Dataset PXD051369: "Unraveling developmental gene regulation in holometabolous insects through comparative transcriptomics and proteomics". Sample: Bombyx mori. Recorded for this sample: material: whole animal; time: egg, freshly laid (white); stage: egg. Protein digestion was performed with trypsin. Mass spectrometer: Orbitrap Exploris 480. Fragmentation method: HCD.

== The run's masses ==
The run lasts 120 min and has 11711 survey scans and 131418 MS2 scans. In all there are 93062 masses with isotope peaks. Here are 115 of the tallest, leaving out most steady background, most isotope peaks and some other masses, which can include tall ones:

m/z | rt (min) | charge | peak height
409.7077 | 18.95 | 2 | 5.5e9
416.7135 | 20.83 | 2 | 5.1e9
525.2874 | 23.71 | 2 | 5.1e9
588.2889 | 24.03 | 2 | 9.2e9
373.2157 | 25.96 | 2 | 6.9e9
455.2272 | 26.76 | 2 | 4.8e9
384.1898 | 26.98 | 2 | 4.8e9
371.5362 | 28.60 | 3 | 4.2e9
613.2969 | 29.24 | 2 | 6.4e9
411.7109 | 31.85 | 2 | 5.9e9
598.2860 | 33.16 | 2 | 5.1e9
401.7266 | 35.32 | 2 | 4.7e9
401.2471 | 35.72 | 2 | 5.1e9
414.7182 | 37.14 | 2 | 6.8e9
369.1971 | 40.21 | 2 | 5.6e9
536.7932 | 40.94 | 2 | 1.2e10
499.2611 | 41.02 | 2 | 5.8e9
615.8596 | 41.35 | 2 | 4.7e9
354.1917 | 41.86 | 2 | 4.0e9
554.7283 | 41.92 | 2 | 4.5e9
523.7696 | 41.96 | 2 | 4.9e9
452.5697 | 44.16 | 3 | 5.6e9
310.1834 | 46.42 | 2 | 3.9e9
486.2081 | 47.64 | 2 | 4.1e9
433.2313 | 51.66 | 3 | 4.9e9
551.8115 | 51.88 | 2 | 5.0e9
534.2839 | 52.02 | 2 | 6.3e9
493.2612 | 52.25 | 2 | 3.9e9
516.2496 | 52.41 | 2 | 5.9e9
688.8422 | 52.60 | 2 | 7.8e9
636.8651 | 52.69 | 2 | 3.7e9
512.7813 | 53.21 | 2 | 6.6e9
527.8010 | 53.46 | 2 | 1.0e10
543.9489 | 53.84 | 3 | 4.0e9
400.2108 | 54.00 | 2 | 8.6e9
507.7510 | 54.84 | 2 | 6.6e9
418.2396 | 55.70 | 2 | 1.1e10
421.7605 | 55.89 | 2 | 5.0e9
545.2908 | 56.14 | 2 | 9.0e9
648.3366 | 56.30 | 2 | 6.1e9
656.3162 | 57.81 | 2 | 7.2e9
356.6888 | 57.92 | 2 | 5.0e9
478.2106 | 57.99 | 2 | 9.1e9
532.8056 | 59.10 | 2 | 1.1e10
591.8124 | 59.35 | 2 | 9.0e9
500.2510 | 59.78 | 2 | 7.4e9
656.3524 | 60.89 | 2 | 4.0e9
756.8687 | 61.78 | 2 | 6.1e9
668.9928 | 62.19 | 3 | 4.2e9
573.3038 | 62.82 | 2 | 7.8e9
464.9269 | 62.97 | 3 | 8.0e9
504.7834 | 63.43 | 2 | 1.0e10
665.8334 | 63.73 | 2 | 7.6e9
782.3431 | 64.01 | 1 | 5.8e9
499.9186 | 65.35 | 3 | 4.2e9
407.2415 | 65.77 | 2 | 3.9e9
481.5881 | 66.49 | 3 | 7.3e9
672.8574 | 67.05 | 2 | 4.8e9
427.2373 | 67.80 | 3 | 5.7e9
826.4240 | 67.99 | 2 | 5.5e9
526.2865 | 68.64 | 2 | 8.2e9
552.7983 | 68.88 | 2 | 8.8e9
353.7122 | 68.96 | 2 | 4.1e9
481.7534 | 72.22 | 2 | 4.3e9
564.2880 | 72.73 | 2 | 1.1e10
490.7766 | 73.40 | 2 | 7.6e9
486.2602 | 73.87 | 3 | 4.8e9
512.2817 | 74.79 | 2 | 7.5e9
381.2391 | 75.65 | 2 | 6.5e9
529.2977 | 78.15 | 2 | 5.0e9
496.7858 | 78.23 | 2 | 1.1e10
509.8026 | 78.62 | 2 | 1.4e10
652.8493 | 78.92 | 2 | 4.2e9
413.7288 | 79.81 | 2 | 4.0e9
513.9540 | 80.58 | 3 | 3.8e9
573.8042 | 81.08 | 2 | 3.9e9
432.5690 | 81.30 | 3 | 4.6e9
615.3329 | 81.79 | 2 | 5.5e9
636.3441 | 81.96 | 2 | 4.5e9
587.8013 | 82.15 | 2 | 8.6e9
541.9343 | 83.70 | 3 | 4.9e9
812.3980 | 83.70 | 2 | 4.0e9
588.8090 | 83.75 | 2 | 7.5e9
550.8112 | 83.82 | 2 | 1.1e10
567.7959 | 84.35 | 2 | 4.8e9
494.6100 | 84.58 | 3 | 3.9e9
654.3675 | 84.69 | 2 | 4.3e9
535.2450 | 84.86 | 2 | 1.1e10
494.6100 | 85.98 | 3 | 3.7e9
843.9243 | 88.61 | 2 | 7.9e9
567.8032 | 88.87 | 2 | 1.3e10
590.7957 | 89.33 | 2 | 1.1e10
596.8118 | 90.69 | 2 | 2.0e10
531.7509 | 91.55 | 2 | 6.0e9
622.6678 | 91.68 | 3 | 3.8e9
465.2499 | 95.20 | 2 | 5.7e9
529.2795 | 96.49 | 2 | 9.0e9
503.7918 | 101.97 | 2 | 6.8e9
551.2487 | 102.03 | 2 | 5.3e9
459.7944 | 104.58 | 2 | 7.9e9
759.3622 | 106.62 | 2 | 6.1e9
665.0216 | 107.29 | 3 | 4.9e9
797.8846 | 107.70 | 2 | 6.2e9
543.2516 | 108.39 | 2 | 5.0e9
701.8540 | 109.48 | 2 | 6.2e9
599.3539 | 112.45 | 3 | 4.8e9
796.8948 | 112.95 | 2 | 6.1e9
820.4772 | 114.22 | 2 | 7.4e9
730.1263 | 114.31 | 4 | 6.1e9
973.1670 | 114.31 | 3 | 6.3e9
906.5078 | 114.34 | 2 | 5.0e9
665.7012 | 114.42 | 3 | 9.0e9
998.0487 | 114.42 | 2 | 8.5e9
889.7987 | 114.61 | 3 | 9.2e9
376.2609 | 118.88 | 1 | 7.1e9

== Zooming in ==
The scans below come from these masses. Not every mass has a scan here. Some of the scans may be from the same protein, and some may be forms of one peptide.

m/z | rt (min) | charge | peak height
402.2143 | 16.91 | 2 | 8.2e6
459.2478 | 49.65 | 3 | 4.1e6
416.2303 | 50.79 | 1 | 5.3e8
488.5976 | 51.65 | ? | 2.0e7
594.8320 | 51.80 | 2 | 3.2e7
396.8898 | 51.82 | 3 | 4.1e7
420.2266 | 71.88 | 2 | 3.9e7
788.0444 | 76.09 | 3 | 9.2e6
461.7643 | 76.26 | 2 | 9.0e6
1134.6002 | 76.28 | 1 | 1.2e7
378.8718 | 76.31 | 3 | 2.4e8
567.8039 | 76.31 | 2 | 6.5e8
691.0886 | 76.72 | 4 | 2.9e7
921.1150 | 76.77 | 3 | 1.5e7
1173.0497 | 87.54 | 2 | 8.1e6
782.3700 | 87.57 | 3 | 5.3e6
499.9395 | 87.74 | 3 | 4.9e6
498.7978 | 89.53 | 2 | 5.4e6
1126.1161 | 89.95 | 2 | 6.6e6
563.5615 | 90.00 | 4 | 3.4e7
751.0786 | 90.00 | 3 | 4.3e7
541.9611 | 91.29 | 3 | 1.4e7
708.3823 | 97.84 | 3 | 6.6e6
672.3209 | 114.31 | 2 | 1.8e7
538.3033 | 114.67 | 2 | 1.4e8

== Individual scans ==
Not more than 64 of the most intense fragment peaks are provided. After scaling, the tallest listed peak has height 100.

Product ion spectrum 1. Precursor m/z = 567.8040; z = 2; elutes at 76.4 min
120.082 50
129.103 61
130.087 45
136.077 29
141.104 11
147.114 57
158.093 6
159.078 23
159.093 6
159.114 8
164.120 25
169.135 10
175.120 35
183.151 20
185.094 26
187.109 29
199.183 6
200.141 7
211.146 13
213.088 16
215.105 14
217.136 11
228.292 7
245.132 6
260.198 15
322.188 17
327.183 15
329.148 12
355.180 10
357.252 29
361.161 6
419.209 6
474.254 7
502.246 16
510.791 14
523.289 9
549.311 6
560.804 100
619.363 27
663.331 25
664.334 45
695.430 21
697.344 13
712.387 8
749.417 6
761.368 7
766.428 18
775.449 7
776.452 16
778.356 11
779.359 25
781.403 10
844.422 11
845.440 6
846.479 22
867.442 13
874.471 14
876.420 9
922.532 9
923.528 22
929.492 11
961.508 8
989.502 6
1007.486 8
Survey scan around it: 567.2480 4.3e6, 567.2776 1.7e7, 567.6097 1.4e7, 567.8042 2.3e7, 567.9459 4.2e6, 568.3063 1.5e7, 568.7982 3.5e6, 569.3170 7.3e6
Interpreted peaks:
147.114  y1
260.198  y2
357.252  y3
775.449  y6
213.088  b2
663.331  b5
778.356  b6
129.103  y1-H2O
130.087  y1-NH3
185.094  a2
419.209  internal FRD
120.082  immonium F
Best hit: DPFFRDPIK - almost certain
Source protein: SHSP domain-containing protein (101741436, A0A8R1XGB9)

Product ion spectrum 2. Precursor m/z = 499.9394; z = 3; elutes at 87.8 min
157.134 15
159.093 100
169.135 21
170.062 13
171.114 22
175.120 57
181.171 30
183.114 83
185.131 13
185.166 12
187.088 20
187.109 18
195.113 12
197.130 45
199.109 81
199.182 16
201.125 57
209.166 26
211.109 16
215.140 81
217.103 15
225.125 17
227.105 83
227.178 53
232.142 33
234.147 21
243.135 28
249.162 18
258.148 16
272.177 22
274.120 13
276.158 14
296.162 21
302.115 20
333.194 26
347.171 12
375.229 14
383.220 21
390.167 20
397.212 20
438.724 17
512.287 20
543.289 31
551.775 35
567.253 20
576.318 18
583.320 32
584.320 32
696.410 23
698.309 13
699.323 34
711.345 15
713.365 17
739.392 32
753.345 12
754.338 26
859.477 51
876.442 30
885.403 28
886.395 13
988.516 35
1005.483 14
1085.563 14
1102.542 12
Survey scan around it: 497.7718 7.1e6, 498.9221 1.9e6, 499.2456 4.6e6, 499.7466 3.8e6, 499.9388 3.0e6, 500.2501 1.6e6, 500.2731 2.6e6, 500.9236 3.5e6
Interpreted peaks:
276.158  y2
375.229  y3
512.287  y4
583.320  y5
696.410  y6
859.477  y7
988.516  y8
1085.563  y9
543.289  y9++
243.135  b2
258.148  y2-H2O
584.320  y10-NH3++
225.125  b2-H2O
296.162  b3-H2O
215.140  a2
390.167  internal PEY
397.212  internal AVPE
Best hit: ELAVPEYLAHVEK - almost certain
Source protein: Cullin-4A (A0A8R2QRS2)

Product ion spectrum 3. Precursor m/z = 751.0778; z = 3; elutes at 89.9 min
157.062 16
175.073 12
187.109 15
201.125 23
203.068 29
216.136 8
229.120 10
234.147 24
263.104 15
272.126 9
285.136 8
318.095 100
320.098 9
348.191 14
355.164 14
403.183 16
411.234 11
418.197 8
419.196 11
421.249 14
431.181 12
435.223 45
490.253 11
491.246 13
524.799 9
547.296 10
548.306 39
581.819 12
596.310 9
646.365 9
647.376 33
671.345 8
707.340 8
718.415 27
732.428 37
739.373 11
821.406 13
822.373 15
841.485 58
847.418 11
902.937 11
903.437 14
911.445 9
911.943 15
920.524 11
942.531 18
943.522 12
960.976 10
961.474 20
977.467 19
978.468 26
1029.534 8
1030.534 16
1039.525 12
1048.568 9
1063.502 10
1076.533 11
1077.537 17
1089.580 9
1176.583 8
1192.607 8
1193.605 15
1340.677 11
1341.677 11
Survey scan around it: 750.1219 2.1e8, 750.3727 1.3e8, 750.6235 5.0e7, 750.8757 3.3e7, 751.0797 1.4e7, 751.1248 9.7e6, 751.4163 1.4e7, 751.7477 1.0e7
Interpreted peaks:
841.485  y7
421.249  y7++
942.531  y8
411.234  b7++
920.524  b8
524.799  b9++
581.819  b10++
Best hit: KVEVHLDVQNFTPEQIQVK - highly likely
Source protein: SHSP domain-containing protein (101741436, A0A8R1XGB9)
Probably mixed in: SDDIKFDVGVVENTHFYSSHAVISNSK/4 at m/z 749.62, with b2 203.068, y2 234.147, b3 318.095, y3 348.191, b4 431.181, y4 435.223, y5 548.306, y6 647.376, y7 718.415, b9 977.467, y10 1029.534, b10 1076.533, y11 1192.607

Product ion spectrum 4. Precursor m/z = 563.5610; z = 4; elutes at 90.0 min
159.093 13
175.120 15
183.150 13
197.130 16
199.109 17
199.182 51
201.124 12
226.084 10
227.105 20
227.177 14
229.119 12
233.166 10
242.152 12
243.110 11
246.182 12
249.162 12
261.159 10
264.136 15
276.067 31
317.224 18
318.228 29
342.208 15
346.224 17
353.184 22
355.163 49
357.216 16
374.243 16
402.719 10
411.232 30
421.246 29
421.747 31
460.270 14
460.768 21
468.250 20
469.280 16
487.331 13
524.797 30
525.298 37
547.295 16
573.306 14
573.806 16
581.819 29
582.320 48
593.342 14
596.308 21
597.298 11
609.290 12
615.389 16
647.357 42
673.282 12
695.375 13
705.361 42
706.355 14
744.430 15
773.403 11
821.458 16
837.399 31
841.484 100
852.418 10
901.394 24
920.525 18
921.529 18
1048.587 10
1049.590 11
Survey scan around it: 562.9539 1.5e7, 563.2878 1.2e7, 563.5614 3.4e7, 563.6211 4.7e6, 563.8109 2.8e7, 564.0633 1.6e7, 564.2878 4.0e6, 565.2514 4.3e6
Same neutral mass as scan 3, in a different charge state and at about the same time. The peaks in common include scan 3's b7++, b8, b9++, b10++, y7 and y7++.
Interpreted peaks:
246.182  y2
374.243  y3
487.331  y4
615.389  y5
744.430  y6
841.484  y7
421.246  y7++
773.403  y13++
357.216  b3
593.342  b5
821.458  b7
411.232  b7++
920.525  b8
460.768  b8++
1048.587  b9
524.797  b9++
581.819  b10++
402.719  b7-NH3++
573.306  b10-NH3++
355.163  internal PEQ
468.250  internal PEQI
469.280  internal QIQV
596.308  internal PEQIQ
695.375  internal PEQIQV
421.747  y7++ iso1
525.298  b9++ iso1
573.806  b10-NH3++ iso1
921.529  b8 iso1
1049.590  b9 iso1
Best hit: KVEVHLDVQNFTPEQIQVK - almost certain
Source protein: SHSP domain-containing protein (101741436, A0A8R1XGB9)

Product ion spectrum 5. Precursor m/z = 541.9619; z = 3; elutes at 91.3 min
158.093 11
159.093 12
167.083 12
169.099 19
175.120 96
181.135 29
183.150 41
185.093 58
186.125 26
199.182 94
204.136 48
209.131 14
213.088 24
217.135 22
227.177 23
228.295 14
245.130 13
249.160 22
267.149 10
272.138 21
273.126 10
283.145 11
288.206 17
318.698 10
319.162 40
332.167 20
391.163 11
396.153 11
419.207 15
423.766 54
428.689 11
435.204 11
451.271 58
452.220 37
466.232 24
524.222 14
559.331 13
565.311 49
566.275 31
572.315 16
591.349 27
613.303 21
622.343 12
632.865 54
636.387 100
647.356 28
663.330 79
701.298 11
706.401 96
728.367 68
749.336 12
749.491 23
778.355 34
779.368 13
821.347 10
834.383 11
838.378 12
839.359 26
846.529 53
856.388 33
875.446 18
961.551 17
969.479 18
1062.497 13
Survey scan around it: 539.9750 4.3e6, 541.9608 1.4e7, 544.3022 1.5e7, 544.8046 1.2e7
Against scan 1, the neutral mass is about 489.27 Da heavier. The peaks in common include scan 1's b2, b5 and b6. Shifted by that mass: scan 1's y1 to 636.387 (y4 here), y3 to 846.529 (y6 here).
Interpreted peaks:
175.120  y1
288.206  y2
451.271  y3
636.387  y4
318.698  y4++
846.529  y6
423.766  y6++
961.551  y7
559.331  y8++
632.865  y9++
706.401  y10++
213.088  b2
663.330  b5
332.167  b5++
778.355  b6
158.093  y1-NH3
185.093  a2
217.135  internal PF-CO
245.130  internal PF
272.138  internal RD
419.207  internal FRD
566.275  internal FFRD
Best hit: DPFFRDPIK[Carbamidomethyl]YIR - highly likely
Source protein: SHSP domain-containing protein (101741436, A0A8R1XGB9)

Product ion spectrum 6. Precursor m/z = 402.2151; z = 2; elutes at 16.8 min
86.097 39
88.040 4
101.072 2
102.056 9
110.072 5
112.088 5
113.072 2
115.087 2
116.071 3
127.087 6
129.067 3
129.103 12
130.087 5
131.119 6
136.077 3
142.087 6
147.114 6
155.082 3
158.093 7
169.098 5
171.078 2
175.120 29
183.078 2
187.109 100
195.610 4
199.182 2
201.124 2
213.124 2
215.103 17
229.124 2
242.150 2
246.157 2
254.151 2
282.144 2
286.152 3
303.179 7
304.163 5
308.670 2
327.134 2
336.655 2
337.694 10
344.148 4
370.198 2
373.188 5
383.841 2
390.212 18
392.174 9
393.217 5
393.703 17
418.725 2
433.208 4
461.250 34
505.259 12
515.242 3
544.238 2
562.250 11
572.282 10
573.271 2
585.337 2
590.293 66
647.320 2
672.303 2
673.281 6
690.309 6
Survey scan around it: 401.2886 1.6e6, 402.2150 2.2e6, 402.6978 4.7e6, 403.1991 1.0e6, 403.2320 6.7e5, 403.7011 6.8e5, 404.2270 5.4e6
Interpreted peaks: no ion series assigned
Best hit: no reliable match

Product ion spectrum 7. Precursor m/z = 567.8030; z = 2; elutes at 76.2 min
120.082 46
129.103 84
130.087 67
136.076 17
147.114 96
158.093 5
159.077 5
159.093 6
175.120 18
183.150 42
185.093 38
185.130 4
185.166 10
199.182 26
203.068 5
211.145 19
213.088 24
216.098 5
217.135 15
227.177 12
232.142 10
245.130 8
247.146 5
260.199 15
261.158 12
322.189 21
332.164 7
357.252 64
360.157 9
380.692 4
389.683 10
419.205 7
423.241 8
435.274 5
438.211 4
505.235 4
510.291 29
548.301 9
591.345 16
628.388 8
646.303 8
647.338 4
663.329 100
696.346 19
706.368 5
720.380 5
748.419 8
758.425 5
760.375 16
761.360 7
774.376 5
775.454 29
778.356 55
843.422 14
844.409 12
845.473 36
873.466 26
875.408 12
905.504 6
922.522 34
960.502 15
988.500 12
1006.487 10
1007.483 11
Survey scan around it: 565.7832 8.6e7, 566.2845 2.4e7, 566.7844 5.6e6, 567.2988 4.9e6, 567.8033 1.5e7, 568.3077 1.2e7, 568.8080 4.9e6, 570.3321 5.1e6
Same precursor as scan 1 and at about the same time. Recurring here: scan 1's b2, b5, b6, y1, y2, y3 and y6.
Interpreted peaks:
147.114  y1
260.199  y2
357.252  y3
628.388  y5
775.454  y6
922.522  y7
510.291  y8++
213.088  b2
360.157  b3
663.329  b5
332.164  b5++
778.356  b6
389.683  b6++
875.408  b7
438.211  b7++
988.500  b8
129.103  y1-H2O
130.087  y1-NH3
758.425  y6-NH3
905.504  y7-NH3
646.303  b5-NH3
185.093  a2
960.502  a8
183.150  internal PI-CO
211.145  internal PI
217.135  internal PF-CO
245.130  internal PF
419.205  internal FRD
548.301  internal PFFR
120.082  immonium F
Best hit: DPFFRDPIK - almost certain
Source protein: SHSP domain-containing protein (101741436, A0A8R1XGB9)

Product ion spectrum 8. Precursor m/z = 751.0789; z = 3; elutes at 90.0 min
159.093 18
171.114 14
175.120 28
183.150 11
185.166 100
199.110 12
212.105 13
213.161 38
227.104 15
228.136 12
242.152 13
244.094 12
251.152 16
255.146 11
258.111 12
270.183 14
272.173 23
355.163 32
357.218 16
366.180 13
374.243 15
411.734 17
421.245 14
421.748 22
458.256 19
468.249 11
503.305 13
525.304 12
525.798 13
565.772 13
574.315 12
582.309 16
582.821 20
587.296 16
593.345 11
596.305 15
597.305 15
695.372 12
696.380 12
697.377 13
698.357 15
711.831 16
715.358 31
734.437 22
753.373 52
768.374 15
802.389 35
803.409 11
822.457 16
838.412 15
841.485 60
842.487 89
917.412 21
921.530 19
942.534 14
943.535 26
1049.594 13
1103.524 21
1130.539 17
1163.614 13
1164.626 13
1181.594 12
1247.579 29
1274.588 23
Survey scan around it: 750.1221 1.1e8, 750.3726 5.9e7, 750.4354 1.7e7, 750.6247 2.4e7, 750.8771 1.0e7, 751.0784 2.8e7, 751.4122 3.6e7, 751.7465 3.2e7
The same neutral mass as scan 4, in a different charge state and at about the same time. Shared peaks include scan 4's b3, b5, y3, y7 and y7++.
Interpreted peaks:
374.243  y3
841.485  y7
421.245  y7++
942.534  y8
357.218  b3
593.345  b5
Best hit: KVEVHLDVQNFTPEQIQVK - highly likely
Source protein: SHSP domain-containing protein (101741436, A0A8R1XGB9)

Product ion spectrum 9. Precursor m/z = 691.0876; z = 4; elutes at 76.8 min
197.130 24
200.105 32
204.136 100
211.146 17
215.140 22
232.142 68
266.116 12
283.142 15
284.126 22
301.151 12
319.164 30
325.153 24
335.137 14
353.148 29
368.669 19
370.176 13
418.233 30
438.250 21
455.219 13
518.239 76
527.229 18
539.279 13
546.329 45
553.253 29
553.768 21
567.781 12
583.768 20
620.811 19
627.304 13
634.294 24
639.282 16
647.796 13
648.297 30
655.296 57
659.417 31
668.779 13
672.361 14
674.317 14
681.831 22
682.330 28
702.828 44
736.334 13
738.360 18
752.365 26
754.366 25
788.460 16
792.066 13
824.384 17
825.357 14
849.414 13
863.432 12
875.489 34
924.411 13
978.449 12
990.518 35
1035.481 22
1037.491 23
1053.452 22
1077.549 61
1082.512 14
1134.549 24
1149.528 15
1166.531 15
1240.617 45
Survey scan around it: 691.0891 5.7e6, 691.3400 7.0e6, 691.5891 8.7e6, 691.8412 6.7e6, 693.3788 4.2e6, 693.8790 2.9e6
Interpreted peaks:
204.136  y2
319.164  y3
418.233  y4
546.329  y5
659.417  y6
788.460  y7
875.489  y8
438.250  y8++
990.518  y9
1077.549  y10
539.279  y10++
1240.617  y11
620.811  y11++
1082.512  y20++
792.066  y22+++
200.105  b2
301.151  b3
283.142  b3-H2O
284.126  b3-NH3
370.176  b4-H2O
824.384  b8-H2O
553.253  b11-H2O++
674.317  b13-H2O++
702.828  b14-H2O++
752.365  b15-H2O++
978.449  b19-H2O++
211.146  internal PI
455.219  internal PIED
Best hit: QATSPIEDSHGIEGVYSDSEIKVDGK - almost certain
Source protein: SHSP domain-containing protein (101741436, A0A8R1XGB9)

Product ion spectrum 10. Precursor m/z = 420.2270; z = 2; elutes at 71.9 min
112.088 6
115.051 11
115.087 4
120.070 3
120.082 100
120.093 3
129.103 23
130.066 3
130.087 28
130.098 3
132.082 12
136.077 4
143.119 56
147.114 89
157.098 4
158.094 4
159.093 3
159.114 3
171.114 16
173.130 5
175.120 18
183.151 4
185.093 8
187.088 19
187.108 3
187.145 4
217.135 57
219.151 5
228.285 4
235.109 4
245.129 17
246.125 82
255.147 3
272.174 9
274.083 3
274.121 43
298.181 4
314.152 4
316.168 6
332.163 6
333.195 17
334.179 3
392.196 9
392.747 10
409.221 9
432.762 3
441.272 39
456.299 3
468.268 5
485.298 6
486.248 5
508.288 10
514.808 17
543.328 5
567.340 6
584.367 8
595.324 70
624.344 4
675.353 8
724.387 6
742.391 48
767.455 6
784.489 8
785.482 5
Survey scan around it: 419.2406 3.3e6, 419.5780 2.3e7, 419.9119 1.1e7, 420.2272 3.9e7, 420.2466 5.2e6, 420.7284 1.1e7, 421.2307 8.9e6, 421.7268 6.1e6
Interpreted peaks:
175.120  y1
409.221  y3
508.288  y4
595.324  y5
742.391  y6
245.129  b2
332.163  b3
158.094  y1-NH3
392.196  y3-NH3
724.387  y6-H2O
314.152  b3-H2O
217.135  a2
316.168  internal FSV-H2O
334.179  internal FSV
112.088  immonium R-NH3
120.082  immonium F
Best hit: PFSVFSR - almost certain
Source protein: SHSP domain-containing protein (101741436, A0A8R1XGB9)

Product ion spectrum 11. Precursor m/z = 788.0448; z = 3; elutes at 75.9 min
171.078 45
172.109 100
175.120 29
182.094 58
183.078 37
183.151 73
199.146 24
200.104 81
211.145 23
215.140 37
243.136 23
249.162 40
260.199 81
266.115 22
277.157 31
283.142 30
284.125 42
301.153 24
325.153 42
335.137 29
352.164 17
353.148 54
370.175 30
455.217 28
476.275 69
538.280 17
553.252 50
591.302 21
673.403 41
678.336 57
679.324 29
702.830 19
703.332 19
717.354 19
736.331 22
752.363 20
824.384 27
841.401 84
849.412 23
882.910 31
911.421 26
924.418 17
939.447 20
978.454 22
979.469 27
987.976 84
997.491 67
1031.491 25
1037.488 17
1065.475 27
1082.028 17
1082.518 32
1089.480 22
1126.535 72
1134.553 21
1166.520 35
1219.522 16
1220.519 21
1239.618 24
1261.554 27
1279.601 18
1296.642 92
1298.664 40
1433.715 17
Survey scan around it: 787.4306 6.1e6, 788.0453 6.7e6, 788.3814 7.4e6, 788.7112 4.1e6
Relative to scan 9, this peptide measures about 399.21 Da lighter. Shared peaks include scan 9's b2 and b3. Moved by the same mass, divided by the ion's charge: that scan's y8 to 476.275 (y4 here), y9 to 591.302 (y5 here), y10 to 678.336 (y6 here), y11 to 841.401 (y7 here), y20++ to 882.910 (y16++ here).
Interpreted peaks:
260.199  y2
476.275  y4
591.302  y5
678.336  y6
841.401  y7
997.491  y9
1126.535  y10
1239.618  y11
1296.642  y12
717.354  y13++
882.910  y16++
939.447  y17++
987.976  y18++
1031.491  y19++
200.104  b2
301.153  b3
182.094  b2-H2O
183.078  b2-NH3
283.142  b3-H2O
284.125  b3-NH3
370.175  b4-H2O
824.384  b8-H2O
911.421  b9-H2O
553.252  b11-H2O++
702.830  b14-H2O++
752.363  b15-H2O++
172.109  a2
183.151  internal PI-CO
211.145  internal PI
215.140  internal IE-CO
243.136  internal IE
455.217  internal PIED
703.332  b14-H2O++ iso1
Best hit: QATSPIEDSHGIEGVYSDSEIK - almost certain
Source protein: SHSP domain-containing protein (101741436, A0A8R1XGB9)

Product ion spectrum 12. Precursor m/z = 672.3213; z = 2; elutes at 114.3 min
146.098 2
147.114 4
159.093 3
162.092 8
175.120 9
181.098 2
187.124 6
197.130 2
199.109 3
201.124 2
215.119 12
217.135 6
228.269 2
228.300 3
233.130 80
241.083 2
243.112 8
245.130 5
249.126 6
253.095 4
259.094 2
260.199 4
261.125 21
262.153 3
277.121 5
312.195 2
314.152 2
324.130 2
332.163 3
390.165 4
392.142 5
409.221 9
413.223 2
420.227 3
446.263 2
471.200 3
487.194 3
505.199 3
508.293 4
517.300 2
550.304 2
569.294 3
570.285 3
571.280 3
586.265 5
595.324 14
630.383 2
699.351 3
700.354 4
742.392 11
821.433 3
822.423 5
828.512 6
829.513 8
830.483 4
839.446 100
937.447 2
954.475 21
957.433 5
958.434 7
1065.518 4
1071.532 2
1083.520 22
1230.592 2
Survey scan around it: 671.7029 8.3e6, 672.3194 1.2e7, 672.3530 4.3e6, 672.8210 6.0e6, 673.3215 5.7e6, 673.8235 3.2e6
Compared with scan 10, the neutral mass is about 504.19 Da heavier. Shared peaks include that scan's y1, y3, y4, y5 and y6.
Interpreted peaks:
175.120  y1
262.153  y2
409.221  y3
508.293  y4
595.324  y5
742.392  y6
839.446  y7
420.227  y7++
954.475  y8
1083.520  y9
1230.592  y10
261.125  b2
390.165  b3
505.199  b4
821.433  y7-H2O
822.423  y7-NH3
937.447  y8-NH3
1065.518  y9-H2O
243.112  b2-H2O
233.130  a2
217.135  internal PF-CO
245.130  internal PF
249.126  internal FE-CO
277.121  internal FE
314.152  internal PFS-H2O
332.163  internal PFS
Best hit: [Acetyl]-AFEDPFSVFSR - highly likely
Source protein: SHSP domain-containing protein (101741436, A0A8R1XGB9)

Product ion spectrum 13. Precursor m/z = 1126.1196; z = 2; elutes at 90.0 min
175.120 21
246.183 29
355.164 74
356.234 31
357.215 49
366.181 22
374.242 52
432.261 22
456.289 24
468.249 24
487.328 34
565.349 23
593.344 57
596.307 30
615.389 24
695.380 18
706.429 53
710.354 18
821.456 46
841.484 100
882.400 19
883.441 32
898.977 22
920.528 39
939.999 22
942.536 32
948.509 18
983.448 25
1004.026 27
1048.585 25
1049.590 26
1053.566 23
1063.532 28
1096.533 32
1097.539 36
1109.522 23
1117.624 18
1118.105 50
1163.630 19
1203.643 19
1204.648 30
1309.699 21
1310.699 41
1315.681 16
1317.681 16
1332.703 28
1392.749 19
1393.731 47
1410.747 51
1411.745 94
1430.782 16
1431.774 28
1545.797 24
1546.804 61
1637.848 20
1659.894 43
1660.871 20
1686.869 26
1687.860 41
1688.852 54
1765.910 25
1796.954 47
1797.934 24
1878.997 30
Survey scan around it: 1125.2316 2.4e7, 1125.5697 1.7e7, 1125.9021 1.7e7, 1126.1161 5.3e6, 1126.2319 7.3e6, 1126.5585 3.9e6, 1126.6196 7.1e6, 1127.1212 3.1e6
The same neutral mass as scan 4, in a different charge state and at about the same time. The peaks in common include that scan's b7, b8, b9, y2, y3, y4, y5 and y7.
Interpreted peaks:
246.183  y2
374.242  y3
487.328  y4
615.389  y5
841.484  y7
942.536  y8
1203.643  y10
1430.782  y12
1545.797  y13
357.215  b3
456.289  b4
593.344  b5
706.429  b6
821.456  b7
920.528  b8
1048.585  b9
1309.699  b11
1410.747  b12
356.234  y3-H2O
1004.026  y17-NH3++
1393.731  b12-NH3
565.349  a5
355.164  internal PEQ
366.181  internal EVH
468.249  internal PEQI
596.307  internal PEQIQ
695.380  internal PEQIQV
1049.590  b9 iso1
Best hit: KVEVHLDVQNFTPEQIQVK - almost certain
Source protein: SHSP domain-containing protein (101741436, A0A8R1XGB9)

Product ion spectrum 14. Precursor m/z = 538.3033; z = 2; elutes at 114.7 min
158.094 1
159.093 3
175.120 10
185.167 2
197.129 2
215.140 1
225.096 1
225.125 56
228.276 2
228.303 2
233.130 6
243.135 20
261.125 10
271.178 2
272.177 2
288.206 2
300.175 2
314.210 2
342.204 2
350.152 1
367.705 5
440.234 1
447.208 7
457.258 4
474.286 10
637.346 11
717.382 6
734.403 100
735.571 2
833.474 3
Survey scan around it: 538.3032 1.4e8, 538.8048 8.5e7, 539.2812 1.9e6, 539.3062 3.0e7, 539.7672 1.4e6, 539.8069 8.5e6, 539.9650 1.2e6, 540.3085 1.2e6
Interpreted peaks:
175.120  y1
288.206  y2
474.286  y3
637.346  y4
734.403  y5
367.705  y5++
833.474  y6
243.135  b2
342.204  b3
158.094  y1-NH3
271.178  y2-NH3
457.258  y3-NH3
717.382  y5-NH3
225.125  b2-H2O
215.140  a2
314.210  a3
197.129  internal VP
233.130  internal PY-CO
261.125  internal PY
272.177  internal WL-CO
300.175  internal WL
350.152  internal YW
447.208  internal PYW
159.093  immonium W
Best hit: [Acetyl]-SLVPYWLR - almost certain
Source protein: SHSP domain-containing protein (101741436, A0A8R1XGB9)

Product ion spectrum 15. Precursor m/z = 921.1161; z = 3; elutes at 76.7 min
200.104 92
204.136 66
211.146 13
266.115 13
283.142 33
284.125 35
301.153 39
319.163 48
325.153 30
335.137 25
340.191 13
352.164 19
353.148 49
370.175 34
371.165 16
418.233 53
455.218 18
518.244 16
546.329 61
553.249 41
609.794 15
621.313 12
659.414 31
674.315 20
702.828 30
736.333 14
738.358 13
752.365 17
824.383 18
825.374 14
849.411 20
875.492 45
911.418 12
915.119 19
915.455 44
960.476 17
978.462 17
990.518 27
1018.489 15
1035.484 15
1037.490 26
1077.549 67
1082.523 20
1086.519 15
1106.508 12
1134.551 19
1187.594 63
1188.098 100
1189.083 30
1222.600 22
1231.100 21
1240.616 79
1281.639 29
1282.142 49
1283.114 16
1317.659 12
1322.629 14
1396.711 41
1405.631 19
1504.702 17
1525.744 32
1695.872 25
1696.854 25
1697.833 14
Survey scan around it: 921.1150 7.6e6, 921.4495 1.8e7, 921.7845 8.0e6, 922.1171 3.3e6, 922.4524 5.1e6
The same neutral mass as scan 9, at another charge and at about the same time. Recurring here: scan 9's y4, y5, y6, y8, y9, y10, y11 and y20++.
Interpreted peaks:
204.136  y2
319.163  y3
418.233  y4
546.329  y5
659.414  y6
875.492  y8
990.518  y9
1077.549  y10
1240.616  y11
1396.711  y13
1525.744  y14
960.476  y18++
1082.523  y20++
1231.100  y23++
200.104  b2
301.153  b3
1222.600  y11-H2O
283.142  b3-H2O
284.125  b3-NH3
370.175  b4-H2O
824.383  b8-H2O
825.374  b8-NH3
911.418  b9-H2O
553.249  b11-H2O++
609.794  b12-H2O++
674.315  b13-H2O++
1405.631  b14-NH3
702.828  b14-H2O++
1504.702  b15-NH3
752.365  b15-H2O++
915.119  precursor-H2O+++
211.146  internal PI
340.191  internal PIE
455.218  internal PIED
915.455  precursor-H2O+++ iso1
Best hit: QATSPIEDSHGIEGVYSDSEIKVDGK - almost certain
Source protein: SHSP domain-containing protein (101741436, A0A8R1XGB9)

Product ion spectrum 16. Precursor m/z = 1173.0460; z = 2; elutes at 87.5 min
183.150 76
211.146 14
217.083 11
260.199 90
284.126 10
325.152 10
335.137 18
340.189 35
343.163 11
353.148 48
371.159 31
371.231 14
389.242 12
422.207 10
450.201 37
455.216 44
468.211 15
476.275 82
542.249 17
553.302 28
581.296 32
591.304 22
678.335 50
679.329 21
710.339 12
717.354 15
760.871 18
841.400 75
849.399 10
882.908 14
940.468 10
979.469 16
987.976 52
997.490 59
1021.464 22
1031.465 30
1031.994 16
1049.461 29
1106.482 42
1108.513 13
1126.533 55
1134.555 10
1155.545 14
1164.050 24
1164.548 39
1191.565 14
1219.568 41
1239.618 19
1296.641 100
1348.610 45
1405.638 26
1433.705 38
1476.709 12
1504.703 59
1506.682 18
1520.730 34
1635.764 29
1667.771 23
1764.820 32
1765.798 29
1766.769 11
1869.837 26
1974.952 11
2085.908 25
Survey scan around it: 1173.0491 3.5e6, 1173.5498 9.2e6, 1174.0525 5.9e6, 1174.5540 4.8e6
Compared with scan 11, this peptide measures about 17.04 Da lighter. Shared peaks include scan 11's y7, y9, y10, y11, y12, y13++, y16++ and y18++. Shifted by that mass: scan 11's b3 to 284.126.
Interpreted peaks:
260.199  y2
389.242  y3
476.275  y4
591.304  y5
678.335  y6
841.400  y7
940.468  y8
997.490  y9
1126.533  y10
1239.618  y11
1296.641  y12
1433.705  y13
717.354  y13++
1520.730  y14
760.871  y14++
1635.764  y15
1764.820  y16
882.908  y16++
1974.952  y18
987.976  y18++
284.126  b3
371.159  b4
468.211  b5
581.296  b6
710.339  b7
1049.461  b10
1106.482  b11
1219.568  b12
1348.610  b13
1405.638  b14
1504.703  b15
1667.771  b16
1869.837  b18
2085.908  b20
371.231  y3-H2O
353.148  b4-H2O
450.201  b5-H2O
343.163  a4
553.302  a6
1021.464  a10
1191.565  a12
1476.709  a15
1164.050  precursor-H2O++
1164.548  precursor-NH3++
183.150  internal PI-CO
211.146  internal PI
217.083  internal SE
340.189  internal PIE
455.216  internal PIED
542.249  internal PIEDS
Best hit: [Gln->pyro-Glu]-QATSPIEDSHGIEGVYSDSEIK - almost certain
Source protein: SHSP domain-containing protein (101741436, A0A8R1XGB9)

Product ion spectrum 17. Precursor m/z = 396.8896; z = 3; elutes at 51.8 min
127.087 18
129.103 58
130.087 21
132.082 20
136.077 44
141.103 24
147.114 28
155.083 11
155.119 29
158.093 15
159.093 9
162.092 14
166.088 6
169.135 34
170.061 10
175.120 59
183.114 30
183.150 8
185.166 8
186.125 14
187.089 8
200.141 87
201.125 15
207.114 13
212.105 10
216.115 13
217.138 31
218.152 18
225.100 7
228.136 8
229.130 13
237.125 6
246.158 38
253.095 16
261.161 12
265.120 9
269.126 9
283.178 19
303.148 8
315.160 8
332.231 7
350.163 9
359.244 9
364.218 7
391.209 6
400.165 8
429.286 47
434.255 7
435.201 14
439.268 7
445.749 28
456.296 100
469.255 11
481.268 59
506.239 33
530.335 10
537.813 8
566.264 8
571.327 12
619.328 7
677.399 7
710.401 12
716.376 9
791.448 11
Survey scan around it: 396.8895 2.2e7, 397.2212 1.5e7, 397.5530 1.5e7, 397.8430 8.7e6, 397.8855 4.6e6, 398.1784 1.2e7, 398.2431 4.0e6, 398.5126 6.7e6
Interpreted peaks:
175.120  y1
246.158  y2
359.244  y3
456.296  y4
571.327  y5
364.218  y6++
445.749  y7++
481.268  y8++
537.813  y9++
228.136  b2
158.093  y1-NH3
229.130  y2-NH3
439.268  y4-NH3
710.401  y6-NH3
200.141  a2
391.209  internal AYR
435.201  internal YRD
506.239  internal AYRD
136.077  immonium Y
Best hit: NLAYRDPIAR - almost certain
Source protein: SHSP domain-containing protein (101741436, A0A8R1XGB9)

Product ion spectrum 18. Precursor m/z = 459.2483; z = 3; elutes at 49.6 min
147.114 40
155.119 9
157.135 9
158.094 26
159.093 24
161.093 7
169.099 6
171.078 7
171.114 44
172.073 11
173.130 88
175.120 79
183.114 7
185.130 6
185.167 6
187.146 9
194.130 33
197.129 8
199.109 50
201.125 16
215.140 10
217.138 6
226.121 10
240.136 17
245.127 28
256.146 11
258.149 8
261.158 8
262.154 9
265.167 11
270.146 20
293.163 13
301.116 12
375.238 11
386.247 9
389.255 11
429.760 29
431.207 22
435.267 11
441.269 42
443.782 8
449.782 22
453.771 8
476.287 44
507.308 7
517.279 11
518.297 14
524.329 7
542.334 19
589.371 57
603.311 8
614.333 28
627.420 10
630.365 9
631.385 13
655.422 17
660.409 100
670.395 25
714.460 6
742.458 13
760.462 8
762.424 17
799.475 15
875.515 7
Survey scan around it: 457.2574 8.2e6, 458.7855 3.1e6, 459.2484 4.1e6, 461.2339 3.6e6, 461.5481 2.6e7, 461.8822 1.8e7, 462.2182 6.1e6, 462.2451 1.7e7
Interpreted peaks:
147.114  y1
389.255  y3
518.297  y4
631.385  y5
762.424  y6
875.515  y7
201.125  b2
258.149  b3
183.114  b2-H2O
240.136  b3-H2O
173.130  a2
Best hit: TVGNEIMIEGK[Carbamidomethyl]K - more likely than not
Source protein: SHSP domain-containing protein (101741436, A0A8R1XGB9), if the peptide is right

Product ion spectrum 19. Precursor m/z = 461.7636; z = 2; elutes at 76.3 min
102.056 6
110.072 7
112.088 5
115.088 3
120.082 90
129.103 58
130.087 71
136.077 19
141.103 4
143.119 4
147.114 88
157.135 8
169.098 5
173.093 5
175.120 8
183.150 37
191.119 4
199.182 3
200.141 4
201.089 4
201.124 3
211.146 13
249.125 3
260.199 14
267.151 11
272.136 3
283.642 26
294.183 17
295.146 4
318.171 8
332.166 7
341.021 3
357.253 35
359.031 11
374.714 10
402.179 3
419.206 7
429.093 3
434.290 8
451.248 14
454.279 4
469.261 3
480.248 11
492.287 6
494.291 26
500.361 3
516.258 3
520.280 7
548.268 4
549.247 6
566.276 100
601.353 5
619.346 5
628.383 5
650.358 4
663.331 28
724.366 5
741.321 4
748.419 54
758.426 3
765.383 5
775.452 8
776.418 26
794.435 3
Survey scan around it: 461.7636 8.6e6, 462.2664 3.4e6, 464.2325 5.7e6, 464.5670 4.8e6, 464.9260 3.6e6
Relative to scan 7, the neutral mass is about 212.08 Da lighter. The peaks in common include scan 7's y1, y2, y3, y5 and y6. Shifted by that mass, divided by the ion's charge: that scan's b5 to 451.248 (b3 here), b6 to 566.276 (b4 here), b6++ to 283.642 (b4++ here), b7 to 663.331 (b5 here), b7++ to 332.166 (b5++ here).
Interpreted peaks:
147.114  y1
260.199  y2
357.253  y3
628.383  y5
775.452  y6
295.146  b2
451.248  b3
566.276  b4
283.642  b4++
663.331  b5
332.166  b5++
776.418  b6
129.103  y1-H2O
130.087  y1-NH3
758.426  y6-NH3
548.268  b4-H2O
549.247  b4-NH3
267.151  a2
748.419  a6
183.150  internal PI-CO
211.146  internal PI
272.136  internal RD
419.206  internal FRD
516.258  internal FRDP
112.088  immonium R-NH3
120.082  immonium F
Best hit: FFRDPIK - almost certain
Source protein: SHSP domain-containing protein (101741436, A0A8R1XGB9)

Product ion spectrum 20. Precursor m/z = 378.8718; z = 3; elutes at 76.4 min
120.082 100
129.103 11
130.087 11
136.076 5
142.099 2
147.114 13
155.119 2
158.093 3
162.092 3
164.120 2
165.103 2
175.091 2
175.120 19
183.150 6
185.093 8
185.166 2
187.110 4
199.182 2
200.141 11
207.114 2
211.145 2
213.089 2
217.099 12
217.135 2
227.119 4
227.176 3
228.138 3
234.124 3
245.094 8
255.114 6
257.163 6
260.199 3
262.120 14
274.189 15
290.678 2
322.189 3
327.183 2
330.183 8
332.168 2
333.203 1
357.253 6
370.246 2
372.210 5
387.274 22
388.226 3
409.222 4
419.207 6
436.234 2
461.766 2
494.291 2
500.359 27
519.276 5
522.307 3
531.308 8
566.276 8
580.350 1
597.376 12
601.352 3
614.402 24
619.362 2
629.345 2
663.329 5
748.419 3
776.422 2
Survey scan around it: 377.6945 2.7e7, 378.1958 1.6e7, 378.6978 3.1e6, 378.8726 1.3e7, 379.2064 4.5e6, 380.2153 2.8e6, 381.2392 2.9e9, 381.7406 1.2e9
The same neutral mass as scan 1, in a different charge state and at about the same time. The peaks in common include scan 1's b2, b5, y1, y2 and y3.
Interpreted peaks:
147.114  y1
260.199  y2
357.253  y3
388.226  y6++
461.766  y7++
213.089  b2
663.329  b5
332.168  b5++
129.103  y1-H2O
130.087  y1-NH3
185.093  a2
419.207  internal FRD
566.276  internal FFRD
120.082  immonium F
Best hit: DPFFRDPIK - almost certain
Source protein: SHSP domain-containing protein (101741436, A0A8R1XGB9)

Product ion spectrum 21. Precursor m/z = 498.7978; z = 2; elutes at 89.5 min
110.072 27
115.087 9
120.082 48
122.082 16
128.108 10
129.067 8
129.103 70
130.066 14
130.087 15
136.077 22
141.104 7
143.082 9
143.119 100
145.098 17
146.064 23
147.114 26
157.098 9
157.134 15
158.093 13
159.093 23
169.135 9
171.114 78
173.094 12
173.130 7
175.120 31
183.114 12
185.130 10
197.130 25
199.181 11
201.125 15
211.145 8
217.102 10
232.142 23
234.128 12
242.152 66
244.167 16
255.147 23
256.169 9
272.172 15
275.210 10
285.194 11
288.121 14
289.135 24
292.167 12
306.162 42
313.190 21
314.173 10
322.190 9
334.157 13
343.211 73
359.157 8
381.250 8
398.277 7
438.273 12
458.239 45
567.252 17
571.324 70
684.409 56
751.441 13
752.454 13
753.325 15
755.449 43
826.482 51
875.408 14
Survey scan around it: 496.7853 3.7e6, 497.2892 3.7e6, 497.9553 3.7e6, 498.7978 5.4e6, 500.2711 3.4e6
Interpreted peaks:
175.120  y1
272.172  y2
343.211  y3
458.239  y4
571.324  y5
684.409  y6
755.449  y7
826.482  y8
171.114  b2
242.152  b3
313.190  b4
158.093  y1-NH3
255.147  y2-NH3
143.119  a2
285.194  a4
115.087  internal AA-CO
143.082  internal AA
157.134  internal LA-CO
185.130  internal LA
256.169  internal LAA
Best hit: GLAALLDAPR - almost certain
Source protein: Cullin-4A (A0A8R2QRS2)

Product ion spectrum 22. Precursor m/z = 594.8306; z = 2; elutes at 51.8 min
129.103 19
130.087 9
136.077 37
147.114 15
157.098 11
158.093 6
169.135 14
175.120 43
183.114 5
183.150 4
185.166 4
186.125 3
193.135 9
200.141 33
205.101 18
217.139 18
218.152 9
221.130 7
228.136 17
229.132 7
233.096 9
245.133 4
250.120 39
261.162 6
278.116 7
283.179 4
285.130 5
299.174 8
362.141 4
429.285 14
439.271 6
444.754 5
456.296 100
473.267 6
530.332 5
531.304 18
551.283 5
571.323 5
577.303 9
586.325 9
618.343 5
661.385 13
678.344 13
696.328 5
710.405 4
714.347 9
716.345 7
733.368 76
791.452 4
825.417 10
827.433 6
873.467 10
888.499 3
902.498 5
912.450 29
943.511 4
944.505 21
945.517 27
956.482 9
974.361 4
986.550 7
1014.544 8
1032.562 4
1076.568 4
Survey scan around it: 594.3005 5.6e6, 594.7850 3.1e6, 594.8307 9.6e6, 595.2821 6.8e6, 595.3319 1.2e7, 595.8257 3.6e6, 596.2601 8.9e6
Same neutral mass as scan 17, in a different charge state and at about the same time. Shared peaks include that scan's b2, y1, y4 and y5.
Interpreted peaks:
175.120  y1
456.296  y4
571.323  y5
228.136  b2
299.174  b3
618.343  b5
733.368  b6
943.511  b8
1014.544  b9
158.093  y1-NH3
229.132  y2-NH3
439.271  y4-NH3
710.405  y6-NH3
873.467  y7-NH3
944.505  y8-NH3
716.345  b6-NH3
200.141  a2
986.550  a9
586.325  precursor-NH3++
136.077  immonium Y
Best hit: NLAYRDPIAR - almost certain
Source protein: SHSP domain-containing protein (101741436, A0A8R1XGB9)

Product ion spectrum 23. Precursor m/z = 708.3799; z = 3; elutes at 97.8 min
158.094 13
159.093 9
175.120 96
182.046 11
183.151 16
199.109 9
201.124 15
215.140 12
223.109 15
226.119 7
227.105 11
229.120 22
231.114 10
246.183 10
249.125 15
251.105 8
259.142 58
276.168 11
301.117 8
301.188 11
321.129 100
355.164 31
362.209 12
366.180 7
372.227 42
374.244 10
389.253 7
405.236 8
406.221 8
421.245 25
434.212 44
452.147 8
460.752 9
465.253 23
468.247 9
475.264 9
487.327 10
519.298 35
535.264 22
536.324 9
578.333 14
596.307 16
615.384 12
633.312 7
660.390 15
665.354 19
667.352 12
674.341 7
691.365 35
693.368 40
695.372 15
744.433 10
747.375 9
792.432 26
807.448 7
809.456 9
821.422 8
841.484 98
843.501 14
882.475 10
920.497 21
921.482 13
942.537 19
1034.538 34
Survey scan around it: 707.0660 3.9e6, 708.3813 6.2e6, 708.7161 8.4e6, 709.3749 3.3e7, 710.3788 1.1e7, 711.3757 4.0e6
Relative to scan 3, the neutral mass is about 128.09 Da lighter. The peaks in common include scan 3's y7, y7++ and y8. Shifted by that mass, divided by the ion's charge: that scan's b8 to 792.432 (b7 here), b9++ to 460.752 (b8++ here).
Interpreted peaks:
246.183  y2
374.244  y3
487.327  y4
615.384  y5
744.433  y6
841.484  y7
421.245  y7++
942.537  y8
229.120  b2
465.253  b4
578.333  b5
693.368  b6
792.432  b7
920.497  b8
460.752  b8++
1034.538  b9
821.422  y14-NH3++
633.312  b11-NH3++
201.124  a2
355.164  internal PEQ
366.180  internal EVH
468.247  internal PEQI
596.307  internal PEQIQ
Best hit: VEVHLDVQNFTPEQIQVK - almost certain
Source protein: SHSP domain-containing protein (101741436, A0A8R1XGB9)

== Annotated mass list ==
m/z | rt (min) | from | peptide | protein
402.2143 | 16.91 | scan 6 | unassigned | -
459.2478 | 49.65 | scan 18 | TVGNEIMIEGK[Carbamidomethyl]K (uncertain) | SHSP domain-containing protein (A0A8R1XGB9), if the peptide is right
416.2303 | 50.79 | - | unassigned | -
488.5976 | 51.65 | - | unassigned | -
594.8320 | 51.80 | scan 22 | NLAYRDPIAR | SHSP domain-containing protein (A0A8R1XGB9)
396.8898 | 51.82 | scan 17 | NLAYRDPIAR | SHSP domain-containing protein (A0A8R1XGB9)
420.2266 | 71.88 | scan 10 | PFSVFSR | SHSP domain-containing protein (A0A8R1XGB9)
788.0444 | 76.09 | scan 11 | QATSPIEDSHGIEGVYSDSEIK | SHSP domain-containing protein (A0A8R1XGB9)
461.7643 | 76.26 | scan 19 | FFRDPIK | SHSP domain-containing protein (A0A8R1XGB9)
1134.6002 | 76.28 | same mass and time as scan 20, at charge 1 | DPFFRDPIK | SHSP domain-containing protein (A0A8R1XGB9)
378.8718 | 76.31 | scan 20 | DPFFRDPIK | SHSP domain-containing protein (A0A8R1XGB9)
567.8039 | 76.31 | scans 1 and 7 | DPFFRDPIK | SHSP domain-containing protein (A0A8R1XGB9)
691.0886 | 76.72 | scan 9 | QATSPIEDSHGIEGVYSDSEIKVDGK | SHSP domain-containing protein (A0A8R1XGB9)
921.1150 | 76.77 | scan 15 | QATSPIEDSHGIEGVYSDSEIKVDGK | SHSP domain-containing protein (A0A8R1XGB9)
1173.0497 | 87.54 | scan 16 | [Gln->pyro-Glu]-QATSPIEDSHGIEGVYSDSEIK | SHSP domain-containing protein (A0A8R1XGB9)
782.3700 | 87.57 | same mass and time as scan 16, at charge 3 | [Gln->pyro-Glu]-QATSPIEDSHGIEGVYSDSEIK | SHSP domain-containing protein (A0A8R1XGB9)
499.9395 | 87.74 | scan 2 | ELAVPEYLAHVEK | Cullin-4A (A0A8R2QRS2)
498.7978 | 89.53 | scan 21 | GLAALLDAPR | Cullin-4A (A0A8R2QRS2)
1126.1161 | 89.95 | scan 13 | KVEVHLDVQNFTPEQIQVK | SHSP domain-containing protein (A0A8R1XGB9)
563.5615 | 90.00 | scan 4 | KVEVHLDVQNFTPEQIQVK | SHSP domain-containing protein (A0A8R1XGB9)
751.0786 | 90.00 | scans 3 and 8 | KVEVHLDVQNFTPEQIQVK | SHSP domain-containing protein (A0A8R1XGB9)
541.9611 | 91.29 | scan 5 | DPFFRDPIK[Carbamidomethyl]YIR | SHSP domain-containing protein (A0A8R1XGB9)
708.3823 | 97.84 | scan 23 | VEVHLDVQNFTPEQIQVK | SHSP domain-containing protein (A0A8R1XGB9)
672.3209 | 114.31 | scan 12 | [Acetyl]-AFEDPFSVFSR | SHSP domain-containing protein (A0A8R1XGB9)
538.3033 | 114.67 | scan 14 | [Acetyl]-SLVPYWLR | SHSP domain-containing protein (A0A8R1XGB9)

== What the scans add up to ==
- Scans 1, 3, 4, 5, 7, 8, 9, 10, 11, 12, 13, 14, 15, 16, 17, 19, 20, 22 and 23: 11 peptides of SHSP domain-containing protein (101741436, A0A8R1XGB9). These scans cover residues 2-9 and 13-90 of its 167 residues. Scan 18 may belong here too.
- Scans 2 and 21: 2 peptides of Cullin-4A (A0A8R2QRS2). These scans cover residues 284-296 and 337-346 of its 793 residues.